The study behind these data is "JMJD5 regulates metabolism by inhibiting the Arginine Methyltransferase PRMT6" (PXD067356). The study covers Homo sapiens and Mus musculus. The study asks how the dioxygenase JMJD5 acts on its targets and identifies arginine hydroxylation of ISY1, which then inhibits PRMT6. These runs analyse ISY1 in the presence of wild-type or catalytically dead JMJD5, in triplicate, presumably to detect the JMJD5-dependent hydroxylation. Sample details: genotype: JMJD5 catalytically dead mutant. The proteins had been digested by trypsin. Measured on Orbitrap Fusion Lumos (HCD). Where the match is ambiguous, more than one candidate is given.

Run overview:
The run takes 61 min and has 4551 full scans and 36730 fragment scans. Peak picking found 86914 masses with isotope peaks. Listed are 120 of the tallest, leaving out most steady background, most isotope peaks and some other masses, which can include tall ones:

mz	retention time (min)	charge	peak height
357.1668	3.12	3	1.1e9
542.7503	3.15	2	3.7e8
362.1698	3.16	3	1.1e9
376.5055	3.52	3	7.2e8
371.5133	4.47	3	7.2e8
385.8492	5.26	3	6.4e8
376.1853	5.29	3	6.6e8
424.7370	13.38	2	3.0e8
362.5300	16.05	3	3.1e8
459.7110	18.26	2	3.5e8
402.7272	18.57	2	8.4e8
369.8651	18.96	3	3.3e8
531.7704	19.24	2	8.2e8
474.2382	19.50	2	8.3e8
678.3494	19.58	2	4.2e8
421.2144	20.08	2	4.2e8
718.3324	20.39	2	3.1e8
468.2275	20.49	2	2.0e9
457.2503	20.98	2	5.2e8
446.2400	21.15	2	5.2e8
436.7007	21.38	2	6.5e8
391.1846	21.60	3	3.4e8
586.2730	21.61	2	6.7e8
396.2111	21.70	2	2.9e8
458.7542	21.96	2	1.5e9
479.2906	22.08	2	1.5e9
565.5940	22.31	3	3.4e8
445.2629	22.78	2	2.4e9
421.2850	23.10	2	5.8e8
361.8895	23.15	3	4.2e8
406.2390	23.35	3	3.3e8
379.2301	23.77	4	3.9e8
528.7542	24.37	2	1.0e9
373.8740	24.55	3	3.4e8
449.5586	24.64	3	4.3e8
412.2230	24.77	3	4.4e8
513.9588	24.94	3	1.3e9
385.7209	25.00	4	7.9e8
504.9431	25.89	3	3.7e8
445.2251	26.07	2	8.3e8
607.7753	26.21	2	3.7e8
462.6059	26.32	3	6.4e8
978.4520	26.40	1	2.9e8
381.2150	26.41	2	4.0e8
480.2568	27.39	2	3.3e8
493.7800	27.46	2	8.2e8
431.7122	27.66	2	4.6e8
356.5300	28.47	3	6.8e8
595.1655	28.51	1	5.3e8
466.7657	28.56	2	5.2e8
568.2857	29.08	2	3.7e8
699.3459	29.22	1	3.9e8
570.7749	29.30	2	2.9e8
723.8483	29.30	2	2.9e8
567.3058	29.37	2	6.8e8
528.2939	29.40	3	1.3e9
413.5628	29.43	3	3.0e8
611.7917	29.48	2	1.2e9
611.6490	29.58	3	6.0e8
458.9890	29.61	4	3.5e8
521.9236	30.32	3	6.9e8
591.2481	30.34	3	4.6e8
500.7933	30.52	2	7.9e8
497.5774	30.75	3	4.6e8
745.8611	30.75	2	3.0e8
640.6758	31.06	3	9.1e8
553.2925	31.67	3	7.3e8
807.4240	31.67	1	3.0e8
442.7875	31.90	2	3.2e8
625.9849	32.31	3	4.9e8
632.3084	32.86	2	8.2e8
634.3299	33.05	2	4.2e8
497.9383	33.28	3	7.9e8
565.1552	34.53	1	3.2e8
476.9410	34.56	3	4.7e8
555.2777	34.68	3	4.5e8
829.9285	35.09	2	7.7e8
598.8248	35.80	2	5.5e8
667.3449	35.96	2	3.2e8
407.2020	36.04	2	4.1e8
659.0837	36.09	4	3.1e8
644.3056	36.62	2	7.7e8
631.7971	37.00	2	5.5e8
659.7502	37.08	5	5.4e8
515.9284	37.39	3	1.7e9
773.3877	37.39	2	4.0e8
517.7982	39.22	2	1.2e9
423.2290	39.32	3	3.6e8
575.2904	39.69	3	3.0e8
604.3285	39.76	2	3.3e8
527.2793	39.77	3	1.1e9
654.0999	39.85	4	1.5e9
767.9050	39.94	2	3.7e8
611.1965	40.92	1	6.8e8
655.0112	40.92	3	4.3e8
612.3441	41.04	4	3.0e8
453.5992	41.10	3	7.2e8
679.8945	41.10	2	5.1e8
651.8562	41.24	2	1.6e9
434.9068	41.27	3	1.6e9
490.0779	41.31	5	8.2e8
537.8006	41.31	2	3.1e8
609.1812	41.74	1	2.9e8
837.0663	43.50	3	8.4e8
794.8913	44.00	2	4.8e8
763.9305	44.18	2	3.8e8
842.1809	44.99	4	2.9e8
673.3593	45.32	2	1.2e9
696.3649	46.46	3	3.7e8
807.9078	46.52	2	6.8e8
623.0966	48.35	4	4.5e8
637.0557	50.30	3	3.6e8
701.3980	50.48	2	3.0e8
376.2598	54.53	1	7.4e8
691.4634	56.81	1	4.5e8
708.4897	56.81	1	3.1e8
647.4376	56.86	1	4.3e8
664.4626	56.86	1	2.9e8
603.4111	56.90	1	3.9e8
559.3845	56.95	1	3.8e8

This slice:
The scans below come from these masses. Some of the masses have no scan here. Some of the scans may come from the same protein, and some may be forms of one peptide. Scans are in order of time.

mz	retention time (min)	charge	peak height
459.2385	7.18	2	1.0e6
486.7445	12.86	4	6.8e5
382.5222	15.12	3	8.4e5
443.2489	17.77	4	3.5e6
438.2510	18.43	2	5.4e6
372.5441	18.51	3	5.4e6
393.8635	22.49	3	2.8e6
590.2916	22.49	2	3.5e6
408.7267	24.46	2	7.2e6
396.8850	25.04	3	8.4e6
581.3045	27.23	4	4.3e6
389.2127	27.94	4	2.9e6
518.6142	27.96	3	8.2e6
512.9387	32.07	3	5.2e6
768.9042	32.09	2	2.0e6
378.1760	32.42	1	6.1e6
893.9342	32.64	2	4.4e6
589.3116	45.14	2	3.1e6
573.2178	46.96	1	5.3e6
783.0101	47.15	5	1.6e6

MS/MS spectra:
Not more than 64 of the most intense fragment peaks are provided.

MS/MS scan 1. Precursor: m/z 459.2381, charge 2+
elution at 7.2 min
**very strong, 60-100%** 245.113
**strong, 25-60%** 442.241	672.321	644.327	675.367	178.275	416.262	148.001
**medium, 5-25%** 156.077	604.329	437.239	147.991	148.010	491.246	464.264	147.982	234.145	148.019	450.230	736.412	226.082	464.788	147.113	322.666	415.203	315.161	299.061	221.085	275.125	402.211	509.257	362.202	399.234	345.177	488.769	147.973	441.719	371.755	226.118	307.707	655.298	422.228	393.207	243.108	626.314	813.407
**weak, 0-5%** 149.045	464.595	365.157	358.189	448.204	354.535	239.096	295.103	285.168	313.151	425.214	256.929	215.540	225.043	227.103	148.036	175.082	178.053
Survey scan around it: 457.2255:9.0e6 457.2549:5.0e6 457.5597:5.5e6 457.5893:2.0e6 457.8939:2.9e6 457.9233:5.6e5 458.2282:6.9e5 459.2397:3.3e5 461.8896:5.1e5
Sequence: NQALEQSK [0.99]
Source protein: CWF19-like protein 2 (CWF19L2, Q2TBE0)
Assignments:
147.113: y1
226.082: b2-17
234.145: y2
243.108: b2
345.177: y3-17
362.202: y3
393.207: y7-18(2+)
450.230: precursor-18(2+)
491.246: y4
604.329: y5
675.367: y6

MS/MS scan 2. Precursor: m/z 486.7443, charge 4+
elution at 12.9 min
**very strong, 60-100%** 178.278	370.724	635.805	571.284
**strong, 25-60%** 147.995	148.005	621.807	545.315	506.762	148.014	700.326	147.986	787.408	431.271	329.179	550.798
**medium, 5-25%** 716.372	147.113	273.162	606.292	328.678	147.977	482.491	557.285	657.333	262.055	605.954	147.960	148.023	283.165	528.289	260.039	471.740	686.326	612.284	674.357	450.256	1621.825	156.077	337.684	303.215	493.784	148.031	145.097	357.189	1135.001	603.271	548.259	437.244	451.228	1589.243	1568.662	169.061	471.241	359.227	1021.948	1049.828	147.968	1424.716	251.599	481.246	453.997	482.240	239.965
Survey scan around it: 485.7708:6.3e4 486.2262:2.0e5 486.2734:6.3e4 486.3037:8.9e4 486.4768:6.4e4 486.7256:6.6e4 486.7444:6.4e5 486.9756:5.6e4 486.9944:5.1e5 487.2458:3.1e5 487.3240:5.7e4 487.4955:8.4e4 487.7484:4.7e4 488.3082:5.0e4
Sequence: AAERERLGEEEENQRK [0.99]
Source protein: CWF19-like protein 2 (CWF19L2, Q2TBE0)
Assignments:
147.113: y1
273.162: y4(2+)
303.215: y2
328.678: y5-18(2+)
337.684: y5(2+)
357.189: b6(2+)
431.271: y3
451.228: y14(4+)
482.240: precursor-18(4+)
482.491: precursor-17(4+)
506.762: b9(2+)
528.289: y4-17
545.315: y4
571.284: b10(2+)
635.805: b11(2+)
657.333: y5-17
674.357: y5
700.326: b12(2+)

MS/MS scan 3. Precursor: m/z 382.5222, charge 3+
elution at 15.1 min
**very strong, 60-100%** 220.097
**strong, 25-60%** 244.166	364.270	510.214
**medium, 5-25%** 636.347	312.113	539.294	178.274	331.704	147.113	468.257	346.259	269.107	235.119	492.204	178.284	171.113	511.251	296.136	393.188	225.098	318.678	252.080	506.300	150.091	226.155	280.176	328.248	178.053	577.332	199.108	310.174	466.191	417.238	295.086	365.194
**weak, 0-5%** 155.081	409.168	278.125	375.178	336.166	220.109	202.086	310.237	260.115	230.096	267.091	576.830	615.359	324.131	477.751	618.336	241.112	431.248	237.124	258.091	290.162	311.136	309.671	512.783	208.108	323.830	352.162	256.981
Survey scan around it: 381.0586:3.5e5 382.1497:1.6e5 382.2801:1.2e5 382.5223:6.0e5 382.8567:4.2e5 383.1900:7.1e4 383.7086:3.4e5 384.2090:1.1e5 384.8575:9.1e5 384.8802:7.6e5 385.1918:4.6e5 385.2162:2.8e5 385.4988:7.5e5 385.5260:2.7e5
Sequence: [Carbamyl]-MHPTPASHPK [0.85]
Source protein: Synergin gamma (SYNRG, Q9UMZ2)
Assignments:
147.113: y1
226.155: y2-18
244.166: y2
278.125: internal ASH-18
296.136: internal ASH
309.671: y6-18(2+)
312.113: b2
318.678: y6(2+)
336.166: internal HPT
393.188: internal PASH
409.168: b3
468.257: y4
492.204: b4-18
510.214: b4
539.294: y5
618.336: y6-18
636.347: y6

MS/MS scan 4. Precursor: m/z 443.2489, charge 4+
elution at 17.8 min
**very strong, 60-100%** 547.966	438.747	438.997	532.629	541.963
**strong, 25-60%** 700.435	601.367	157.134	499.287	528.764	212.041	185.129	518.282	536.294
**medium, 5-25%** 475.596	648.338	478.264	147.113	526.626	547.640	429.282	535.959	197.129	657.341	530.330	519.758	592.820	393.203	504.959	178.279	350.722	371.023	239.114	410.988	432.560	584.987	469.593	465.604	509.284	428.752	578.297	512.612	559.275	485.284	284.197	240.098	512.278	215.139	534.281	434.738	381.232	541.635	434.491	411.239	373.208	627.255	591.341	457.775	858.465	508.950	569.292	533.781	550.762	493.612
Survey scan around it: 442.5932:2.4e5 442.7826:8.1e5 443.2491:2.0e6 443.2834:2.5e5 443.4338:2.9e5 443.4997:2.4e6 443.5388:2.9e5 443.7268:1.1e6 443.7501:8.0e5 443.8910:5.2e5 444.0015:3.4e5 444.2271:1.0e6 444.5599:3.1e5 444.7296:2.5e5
Sequence: EQTRNARAEVLRQAK [0.99]
Source protein: CWF19-like protein 2 (CWF19L2, Q2TBE0)
Assignments:
147.113: y1
240.098: b2-18
381.232: y10(3+)
410.988: y14(4+)
411.239: y14(4+) iso1
438.747: precursor-18(4+)
438.997: precursor-17(4+)
457.775: y8(2+)
475.596: b12(3+)
485.284: y4-17
504.959: y13(3+)
518.282: b13(3+)
519.758: b9-18(2+)
528.764: b9(2+)
541.963: b14(3+)
569.292: b10-18(2+)
578.297: b10(2+)
Another precursor seems to contribute: ALVATPGKK, 2+, precursor 442.78. Ions: b2 185.129, b3 284.197, y4 429.282, y5 530.330, y6 601.367, y7 700.435

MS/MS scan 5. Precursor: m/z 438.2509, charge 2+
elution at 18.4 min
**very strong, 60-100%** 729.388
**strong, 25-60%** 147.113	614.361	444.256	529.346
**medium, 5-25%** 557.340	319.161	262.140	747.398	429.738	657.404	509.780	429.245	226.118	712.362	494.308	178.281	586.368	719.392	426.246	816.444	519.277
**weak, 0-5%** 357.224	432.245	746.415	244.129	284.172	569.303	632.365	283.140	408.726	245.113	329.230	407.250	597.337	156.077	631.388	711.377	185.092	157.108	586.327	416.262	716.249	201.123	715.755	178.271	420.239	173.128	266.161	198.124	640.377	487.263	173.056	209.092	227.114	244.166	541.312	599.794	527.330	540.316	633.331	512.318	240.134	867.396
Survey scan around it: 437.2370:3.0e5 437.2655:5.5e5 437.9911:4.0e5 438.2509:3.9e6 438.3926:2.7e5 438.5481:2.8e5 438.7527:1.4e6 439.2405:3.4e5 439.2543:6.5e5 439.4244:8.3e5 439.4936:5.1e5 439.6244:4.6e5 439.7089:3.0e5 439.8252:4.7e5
Sequence: RSLSLGDK [0.99]
Source protein: Synergin gamma (SYNRG, Q9UMZ2)
Assignments:
147.113: y1
173.056: internal GD
173.128: internal SL-28
201.123: internal SL
227.114: b2-17
244.129: y2-18
245.113: y2-17
262.140: y2
319.161: y3
329.230: a3
357.224: b3
416.262: a4
426.246: b4-18
429.245: precursor-18(2+)
429.738: precursor-17(2+)
432.245: y4
444.256: b4
519.277: y5
529.346: a5
540.316: b5-17
557.340: b5
586.368: a6
597.337: b6-17
614.361: b6
632.365: y6
711.377: b7-18
712.362: b7-17
719.392: y7
729.388: b7

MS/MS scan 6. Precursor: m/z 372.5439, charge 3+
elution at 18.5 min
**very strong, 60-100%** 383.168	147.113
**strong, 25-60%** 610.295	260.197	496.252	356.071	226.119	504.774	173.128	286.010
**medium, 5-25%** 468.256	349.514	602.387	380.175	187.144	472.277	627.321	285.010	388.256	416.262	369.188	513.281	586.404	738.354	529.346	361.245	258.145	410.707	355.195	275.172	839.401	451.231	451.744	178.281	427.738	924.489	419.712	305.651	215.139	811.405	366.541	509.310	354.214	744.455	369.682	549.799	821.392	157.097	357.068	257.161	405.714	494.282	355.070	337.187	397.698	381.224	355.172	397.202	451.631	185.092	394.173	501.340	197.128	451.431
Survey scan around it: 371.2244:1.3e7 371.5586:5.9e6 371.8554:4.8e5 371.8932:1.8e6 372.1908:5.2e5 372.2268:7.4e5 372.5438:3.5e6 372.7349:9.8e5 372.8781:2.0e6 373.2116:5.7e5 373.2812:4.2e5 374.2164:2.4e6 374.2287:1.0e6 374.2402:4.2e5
Sequence: QDRLNQTLK [0.75]; QDRINQTIK [0.25]
The sequence fits with Ile and with Leu.
Source protein: Heat shock 70 kDa protein 4L (HSPA4L, O95757)
Assignments under the best match:
147.113: y1
187.144: internal TL-28
197.128: internal TL-18
215.139: internal TL
260.197: y2
305.651: b5-17(2+)
361.245: y3
366.541: precursor-18(3+)
369.188: b6-18(2+)
369.682: b6-17(2+)
383.168: b3-17
419.712: b7-18(2+)
472.277: y4-17
494.282: y8(2+)
496.252: b4-17
513.281: b4
610.295: b5-17
627.321: b5
738.354: b6-17
839.401: b7-17

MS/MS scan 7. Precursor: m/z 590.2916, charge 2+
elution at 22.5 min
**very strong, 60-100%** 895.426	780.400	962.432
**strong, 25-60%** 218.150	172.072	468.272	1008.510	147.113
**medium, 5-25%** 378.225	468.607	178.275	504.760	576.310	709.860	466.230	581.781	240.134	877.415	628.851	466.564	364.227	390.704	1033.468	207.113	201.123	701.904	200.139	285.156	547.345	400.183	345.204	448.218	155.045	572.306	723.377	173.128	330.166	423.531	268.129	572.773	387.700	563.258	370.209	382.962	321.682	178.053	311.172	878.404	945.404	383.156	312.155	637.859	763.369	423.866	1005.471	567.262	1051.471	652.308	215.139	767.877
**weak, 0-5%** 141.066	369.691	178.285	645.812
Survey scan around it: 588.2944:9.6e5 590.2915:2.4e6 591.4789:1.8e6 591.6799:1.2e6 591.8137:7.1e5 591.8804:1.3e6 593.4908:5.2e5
Sequence: GNLDGFSRDAK [0.99]
Source protein: Synergin gamma (SYNRG, Q9UMZ2)
Assignments:
147.113: y1
155.045: b2-17
172.072: b2
200.139: y2-18
201.123: y2-17
218.150: y2
268.129: b3-17
285.156: b3
383.156: b4-17
390.704: y7(2+)
400.183: b4
448.218: y8(2+)
504.760: y9(2+)
576.310: y5
581.781: precursor-17(2+)
723.377: y6
763.369: y7-17
780.400: y7
877.415: y8-18
878.404: y8-17
895.426: y8
945.404: b9-17
962.432: b9
1005.471: a10
1008.510: y9
1033.468: b10

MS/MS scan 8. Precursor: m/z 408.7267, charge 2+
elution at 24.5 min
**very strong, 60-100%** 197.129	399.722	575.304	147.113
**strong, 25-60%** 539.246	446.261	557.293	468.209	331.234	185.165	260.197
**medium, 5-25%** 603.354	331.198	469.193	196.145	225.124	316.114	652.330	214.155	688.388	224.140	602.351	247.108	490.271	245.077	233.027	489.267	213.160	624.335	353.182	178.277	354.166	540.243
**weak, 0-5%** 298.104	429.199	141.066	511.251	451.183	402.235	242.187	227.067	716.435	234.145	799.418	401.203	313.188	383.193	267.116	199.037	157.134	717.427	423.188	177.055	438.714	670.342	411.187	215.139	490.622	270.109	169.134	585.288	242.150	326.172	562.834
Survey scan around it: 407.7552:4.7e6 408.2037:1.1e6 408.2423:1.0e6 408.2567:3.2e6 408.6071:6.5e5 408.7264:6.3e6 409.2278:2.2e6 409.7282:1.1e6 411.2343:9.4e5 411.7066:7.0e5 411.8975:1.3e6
Sequence: QLEDALK [0.99]
Source protein: Uveal autoantigen with coiled-coil domains and ankyrin repeats (UACA, Q9BZF9)
Assignments:
147.113: y1
214.155: a2
224.140: b2-18
225.124: b2-17
227.067: internal ED-18
242.150: b2
242.187: y2-18
245.077: internal ED
260.197: y2
298.104: internal EDA-18
316.114: internal EDA
331.234: y3
353.182: b3-18
354.166: b3-17
399.722: precursor-18(2+)
429.199: internal LEDA
446.261: y4
468.209: b4-18
469.193: b4-17
539.246: b5-18
557.293: y5-18
575.304: y5
652.330: b6-18
670.342: b6
688.388: y6

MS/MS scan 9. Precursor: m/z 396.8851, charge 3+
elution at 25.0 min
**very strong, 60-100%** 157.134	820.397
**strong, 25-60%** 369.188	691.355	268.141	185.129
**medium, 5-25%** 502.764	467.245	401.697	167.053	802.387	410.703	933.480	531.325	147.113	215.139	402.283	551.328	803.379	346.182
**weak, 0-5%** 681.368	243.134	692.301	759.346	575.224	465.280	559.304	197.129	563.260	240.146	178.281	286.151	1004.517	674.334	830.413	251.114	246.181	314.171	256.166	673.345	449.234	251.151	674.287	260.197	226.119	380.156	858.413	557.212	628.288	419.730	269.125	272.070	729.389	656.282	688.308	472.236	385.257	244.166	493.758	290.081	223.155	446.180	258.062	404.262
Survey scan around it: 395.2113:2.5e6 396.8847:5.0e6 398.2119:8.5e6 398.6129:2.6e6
Sequence: ALALEC[Carbamidomethyl]ERVK [0.99]
Source protein: Uveal autoantigen with coiled-coil domains and ankyrin repeats (UACA, Q9BZF9)
Assignments:
147.113: y1
157.134: a2
185.129: b2
215.139: internal LE-28
243.134: internal LE
246.181: y2
256.166: b3
268.141: internal ER-18
272.070: internal EC[Carbamidomethyl]-18
286.151: internal ER
290.081: internal EC[Carbamidomethyl]
314.171: internal ALE
346.182: y5(2+)
385.257: y3-17
401.697: y6-18(2+)
402.283: y3
410.703: y6(2+)
446.180: internal C[Carbamidomethyl]ER
467.245: y7(2+)
472.236: b8(2+)
493.758: y8-18(2+)
502.764: y8(2+)
531.325: y4
559.304: y9(2+)
575.224: internal EC[Carbamidomethyl]ER
673.345: y5-18
674.334: y5-17
691.355: y5
802.387: y6-18
803.379: y6-17
820.397: y6
933.480: y7
1004.517: y8

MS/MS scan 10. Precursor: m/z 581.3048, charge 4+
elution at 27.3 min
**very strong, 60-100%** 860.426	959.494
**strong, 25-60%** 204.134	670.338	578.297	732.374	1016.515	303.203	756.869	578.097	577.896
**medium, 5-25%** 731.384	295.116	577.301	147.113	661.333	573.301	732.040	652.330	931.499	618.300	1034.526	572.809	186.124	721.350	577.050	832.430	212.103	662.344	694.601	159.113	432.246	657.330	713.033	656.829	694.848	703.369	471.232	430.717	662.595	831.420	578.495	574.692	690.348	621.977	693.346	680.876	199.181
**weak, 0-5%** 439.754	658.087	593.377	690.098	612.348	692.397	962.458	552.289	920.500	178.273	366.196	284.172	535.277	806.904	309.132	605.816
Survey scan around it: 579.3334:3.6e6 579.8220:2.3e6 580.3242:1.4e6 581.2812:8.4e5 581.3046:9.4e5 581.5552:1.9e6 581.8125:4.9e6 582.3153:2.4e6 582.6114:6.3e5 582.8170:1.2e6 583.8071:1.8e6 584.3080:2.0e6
Sequence: KGPSLQQRNLTHMQDEVNVK [0.90]
Source protein: Uveal autoantigen with coiled-coil domains and ankyrin repeats (UACA, Q9BZF9)
Assignments:
147.113: y1
186.124: b2
577.050: precursor-17(4+)
577.301: precursor-17(4+) iso1
612.348: b11(2+)
621.977: b16(3+)
657.330: y11(2+)
680.876: b12(2+)
703.369: y6
713.033: y18(3+)
732.040: y19(3+)
732.374: y19(3+) iso1
831.420: y7
962.458: y8
Another precursor seems to contribute: RANEFLEVGK, 2+, precursor 581.81. Ions: y2 204.134, y3 303.203, y4 432.246, b4 471.232, b5 618.300, y6 692.397, b6 731.384, b7 860.426, b8 959.494, b9 1016.515

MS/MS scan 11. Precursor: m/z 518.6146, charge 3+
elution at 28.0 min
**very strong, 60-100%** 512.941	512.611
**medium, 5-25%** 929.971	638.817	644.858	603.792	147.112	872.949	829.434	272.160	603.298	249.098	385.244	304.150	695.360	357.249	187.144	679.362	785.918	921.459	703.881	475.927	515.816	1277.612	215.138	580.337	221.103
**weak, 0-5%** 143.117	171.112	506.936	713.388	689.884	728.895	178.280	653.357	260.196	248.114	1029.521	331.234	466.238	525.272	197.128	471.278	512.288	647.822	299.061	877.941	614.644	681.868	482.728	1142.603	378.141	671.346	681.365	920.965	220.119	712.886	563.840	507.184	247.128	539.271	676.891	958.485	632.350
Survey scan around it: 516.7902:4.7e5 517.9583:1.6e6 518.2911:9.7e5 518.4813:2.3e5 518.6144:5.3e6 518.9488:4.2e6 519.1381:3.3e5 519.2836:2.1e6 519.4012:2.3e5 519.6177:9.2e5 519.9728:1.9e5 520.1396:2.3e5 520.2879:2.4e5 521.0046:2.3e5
Sequence: QHEESLRTIEALK [0.99]
Source protein: Uveal autoantigen with coiled-coil domains and ankyrin repeats (UACA, Q9BZF9)
Assignments:
147.112: y1
187.144: internal TI-28
197.128: internal TI-18
215.138: internal TI
248.114: b2-18
249.098: b2-17
260.196: y2
331.234: y3
378.141: b3-17
475.927: y12(3+)
482.728: b8-17(2+)
507.184: b4-17
512.611: precursor-18(3+)
512.941: precursor-17(3+)
515.816: y9(2+)
539.271: b9-17(2+)
580.337: y10(2+)
603.298: b10-18(2+)
603.792: b10-17(2+)
638.817: b11-18(2+)
644.858: y11(2+)
647.822: b11(2+)
695.360: b12-18(2+)
713.388: y12(2+)
1277.612: b11-17

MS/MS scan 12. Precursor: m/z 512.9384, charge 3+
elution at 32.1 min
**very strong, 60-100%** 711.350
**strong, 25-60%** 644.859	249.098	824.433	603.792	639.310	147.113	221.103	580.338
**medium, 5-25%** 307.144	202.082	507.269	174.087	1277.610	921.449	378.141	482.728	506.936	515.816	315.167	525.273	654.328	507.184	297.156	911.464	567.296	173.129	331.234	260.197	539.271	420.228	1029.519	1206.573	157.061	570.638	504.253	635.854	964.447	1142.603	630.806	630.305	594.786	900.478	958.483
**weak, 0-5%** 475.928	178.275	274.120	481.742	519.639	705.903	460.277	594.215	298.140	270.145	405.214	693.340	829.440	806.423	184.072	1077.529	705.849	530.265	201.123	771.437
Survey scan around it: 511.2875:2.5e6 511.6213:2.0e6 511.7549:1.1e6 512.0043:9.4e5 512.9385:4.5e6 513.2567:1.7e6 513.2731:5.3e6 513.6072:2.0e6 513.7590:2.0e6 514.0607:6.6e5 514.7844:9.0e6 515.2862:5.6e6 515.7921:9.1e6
Against scan 11, this peptide measures about 17.03 Da lighter. The peaks in common include scan 11's y1, y2, y3, y9(2+), y10(2+), y11(2+) and y12(3+). Moved by the same mass, divided by the ion's charge: scan 11's b11(2+) to 639.310.
Sequence: [Gln->pyro-Glu]-QHEESLRTIEALK [0.99]
Source protein: Uveal autoantigen with coiled-coil domains and ankyrin repeats (UACA, Q9BZF9)
Assignments:
147.113: y1
173.129: internal SL-28
201.123: internal SL
221.103: a2
249.098: b2
260.197: y2
331.234: y3
378.141: b3
460.277: y4
475.928: y12(3+)
482.728: b8(2+)
506.936: precursor-18(3+)
507.184: b4
507.269: precursor-18(3+) iso1
515.816: y9(2+)
530.265: b9-18(2+)
539.271: b9(2+)
580.338: y10(2+)
594.215: b5
594.786: b10-18(2+)
603.792: b10(2+)
630.305: b11-18(2+)
630.806: b11-18(2+) iso1
635.854: y11-18(2+)
639.310: b11(2+)
644.859: y11(2+)
964.447: b8
1077.529: b9
1206.573: b10
1277.610: b11
Another precursor seems to contribute: NSLGSFIC[Carbamidomethyl]K, 2+, precursor 513.26. Ions: b2 202.082, y2 307.144, b3 315.167, y3 420.228, y4 567.296, y5 654.328, y6 711.350, y7 824.433, y8 911.464

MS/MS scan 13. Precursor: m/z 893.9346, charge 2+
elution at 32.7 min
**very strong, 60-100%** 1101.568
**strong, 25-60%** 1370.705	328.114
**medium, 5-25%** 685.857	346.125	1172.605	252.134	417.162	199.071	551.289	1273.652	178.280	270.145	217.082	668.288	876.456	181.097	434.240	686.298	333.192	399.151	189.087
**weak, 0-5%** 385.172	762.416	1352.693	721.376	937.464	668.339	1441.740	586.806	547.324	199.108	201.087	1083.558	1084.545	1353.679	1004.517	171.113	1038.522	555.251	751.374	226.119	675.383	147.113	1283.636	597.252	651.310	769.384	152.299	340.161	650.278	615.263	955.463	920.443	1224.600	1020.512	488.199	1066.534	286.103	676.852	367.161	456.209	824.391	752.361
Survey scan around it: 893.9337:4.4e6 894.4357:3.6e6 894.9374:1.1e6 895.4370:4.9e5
Sequence: DTEAPTAPQNSQLTWK [0.99]
Source protein: Striatin-3 (STRN3, Q13033)
Assignments:
147.113: y1
171.113: internal PT-28
181.097: internal PT-18
189.087: a2
199.071: b2-18
199.108: internal PT
201.087: internal EA
217.082: b2
226.119: internal PQ
252.134: internal APT-18
270.145: internal APT
328.114: b3-18
333.192: y2
340.161: internal PQN
346.125: b3
399.151: b4-18
417.162: b4
434.240: y3
547.324: y4
551.289: y9(2+)
555.251: internal PQNSQ
586.806: y10(2+)
597.252: b6-18
615.263: b6
668.288: b7-18
668.339: internal PQNSQL
675.383: y5
676.852: y12-18(2+)
685.857: y12(2+)
686.298: b7
721.376: y13(2+)
762.416: y6
876.456: y7
1004.517: y8
1083.558: y9-18
1084.545: y9-17
1101.568: y9
1172.605: y10
1273.652: y11
1352.693: y12-18
1353.679: y12-17
1370.705: y12
1441.740: y13

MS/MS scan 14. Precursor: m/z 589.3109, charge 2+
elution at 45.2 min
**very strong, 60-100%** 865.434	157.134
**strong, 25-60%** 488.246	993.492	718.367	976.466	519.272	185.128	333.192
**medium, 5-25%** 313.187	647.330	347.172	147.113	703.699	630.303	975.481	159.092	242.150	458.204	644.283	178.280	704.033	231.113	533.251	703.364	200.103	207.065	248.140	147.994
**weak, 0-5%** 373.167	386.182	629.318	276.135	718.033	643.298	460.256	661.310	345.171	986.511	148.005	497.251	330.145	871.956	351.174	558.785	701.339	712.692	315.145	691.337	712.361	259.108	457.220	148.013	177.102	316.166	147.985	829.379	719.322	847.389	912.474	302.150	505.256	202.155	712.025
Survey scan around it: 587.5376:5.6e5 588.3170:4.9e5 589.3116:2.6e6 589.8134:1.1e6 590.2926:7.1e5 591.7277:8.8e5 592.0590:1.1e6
Sequence: ALQFAQWWK [0.99]
Source protein: CWF19-like protein 2 (CWF19L2, Q2TBE0)
Assignments:
147.113: y1
157.134: a2
159.092: immonium W
185.128: b2
200.103: internal AQ
242.150: internal LQ
248.140: internal QF-28
276.135: internal QF
313.187: b3
315.145: internal QW
316.166: y2-17
333.192: y2
345.171: internal WW-28
347.172: internal QFA
351.174: y5-17(2+)
373.167: internal WW
386.182: internal AQW
460.256: b4
497.251: y7(2+)
519.272: y3
533.251: internal FAQW
629.318: y4-18
630.303: y4-17
647.330: y4
701.339: y5-17
718.367: y5
865.434: y6
976.466: y7-17
993.492: y7

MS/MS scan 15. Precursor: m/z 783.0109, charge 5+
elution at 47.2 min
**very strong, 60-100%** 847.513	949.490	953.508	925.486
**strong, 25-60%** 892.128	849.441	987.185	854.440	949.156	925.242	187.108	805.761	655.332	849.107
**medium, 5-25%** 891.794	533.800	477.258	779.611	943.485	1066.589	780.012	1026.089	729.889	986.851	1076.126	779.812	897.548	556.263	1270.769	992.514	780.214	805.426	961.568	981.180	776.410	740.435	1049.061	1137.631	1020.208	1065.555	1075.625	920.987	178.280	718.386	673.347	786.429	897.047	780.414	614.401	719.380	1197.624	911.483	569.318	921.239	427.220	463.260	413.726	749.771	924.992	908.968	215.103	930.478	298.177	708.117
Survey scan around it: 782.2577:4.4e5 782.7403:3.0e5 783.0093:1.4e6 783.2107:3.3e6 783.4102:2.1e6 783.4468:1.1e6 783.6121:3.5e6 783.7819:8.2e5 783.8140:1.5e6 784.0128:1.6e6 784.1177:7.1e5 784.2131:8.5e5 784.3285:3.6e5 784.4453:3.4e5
Sequence: DVDGRTPLVLATQMSRPTIC[Carbamidomethyl]QLLIDRGADVNSRDK [0.90]
Source protein: Uveal autoantigen with coiled-coil domains and ankyrin repeats (UACA, Q9BZF9)
Assignments:
187.108: a2
215.103: b2
477.258: b9(2+)
533.800: b10(2+)
569.318: b11(2+)
673.347: y12(2+)
718.386: y6
729.889: y13(2+)
776.410: y20(3+)
779.611: precursor-17(5+)
779.812: precursor-17(5+) iso1
780.012: precursor-17(5+) iso2
780.214: precursor-17(5+) iso3
786.429: y14(2+)
805.426: y21(3+)
805.761: y21(3+) iso1
849.107: y22(3+)
849.441: y22(3+) iso1
854.440: b8
891.794: y23(3+)
892.128: y23(3+) iso1
930.478: y16(2+)
949.156: y25(3+)
949.490: y25(3+) iso1
953.508: b9
986.851: y26(3+)
987.185: y26(3+) iso1
1066.589: b10
1137.631: b11

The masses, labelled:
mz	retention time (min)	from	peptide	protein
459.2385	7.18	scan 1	NQALEQSK	CWF19L2
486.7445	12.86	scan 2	AAERERLGEEEENQRK	CWF19L2
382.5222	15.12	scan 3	[Carbamyl]-MHPTPASHPK	SYNRG
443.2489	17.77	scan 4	EQTRNARAEVLRQAK	CWF19L2
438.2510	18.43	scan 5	RSLSLGDK	SYNRG
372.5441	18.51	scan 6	QDRLNQTLK (I or L uncertain)	HSPA4L
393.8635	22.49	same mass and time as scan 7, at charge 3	GNLDGFSRDAK	SYNRG
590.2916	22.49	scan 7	GNLDGFSRDAK	SYNRG
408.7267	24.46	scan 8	QLEDALK	UACA
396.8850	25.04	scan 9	ALALEC[Carbamidomethyl]ERVK	UACA
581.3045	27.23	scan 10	KGPSLQQRNLTHMQDEVNVK	UACA
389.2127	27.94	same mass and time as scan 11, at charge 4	QHEESLRTIEALK	UACA
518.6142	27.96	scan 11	QHEESLRTIEALK	UACA
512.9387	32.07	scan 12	[Gln->pyro-Glu]-QHEESLRTIEALK	UACA
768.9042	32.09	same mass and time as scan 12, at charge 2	[Gln->pyro-Glu]-QHEESLRTIEALK	UACA
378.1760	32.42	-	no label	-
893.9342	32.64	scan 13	DTEAPTAPQNSQLTWK	STRN3
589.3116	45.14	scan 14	ALQFAQWWK	CWF19L2
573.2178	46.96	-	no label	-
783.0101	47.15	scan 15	DVDGRTPLVLATQMSRPTIC[Carbamidomethyl]QLLIDRGADVNSRDK	UACA

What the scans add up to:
- Scans 1, 2, 4 and 14: 4 peptides of CWF19-like protein 2 (CWF19L2, Q2TBE0). These scans cover residues 23-37, 185-192, 644-659 and 876-884 of its 894 residues.
- Scans 3, 5 and 7: 3 peptides of Synergin gamma (SYNRG, Q9UMZ2). These scans cover residues 174-194 and 1072-1079 of its 1314 residues.
- Scans 8, 9, 10, 11, 12 and 15: 5 peptides of Uveal autoantigen with coiled-coil domains and ankyrin repeats (UACA, Q9BZF9). These scans cover residues 164-198, 268-287, 358-370, 476-485 and 494-500 of its 1416 residues.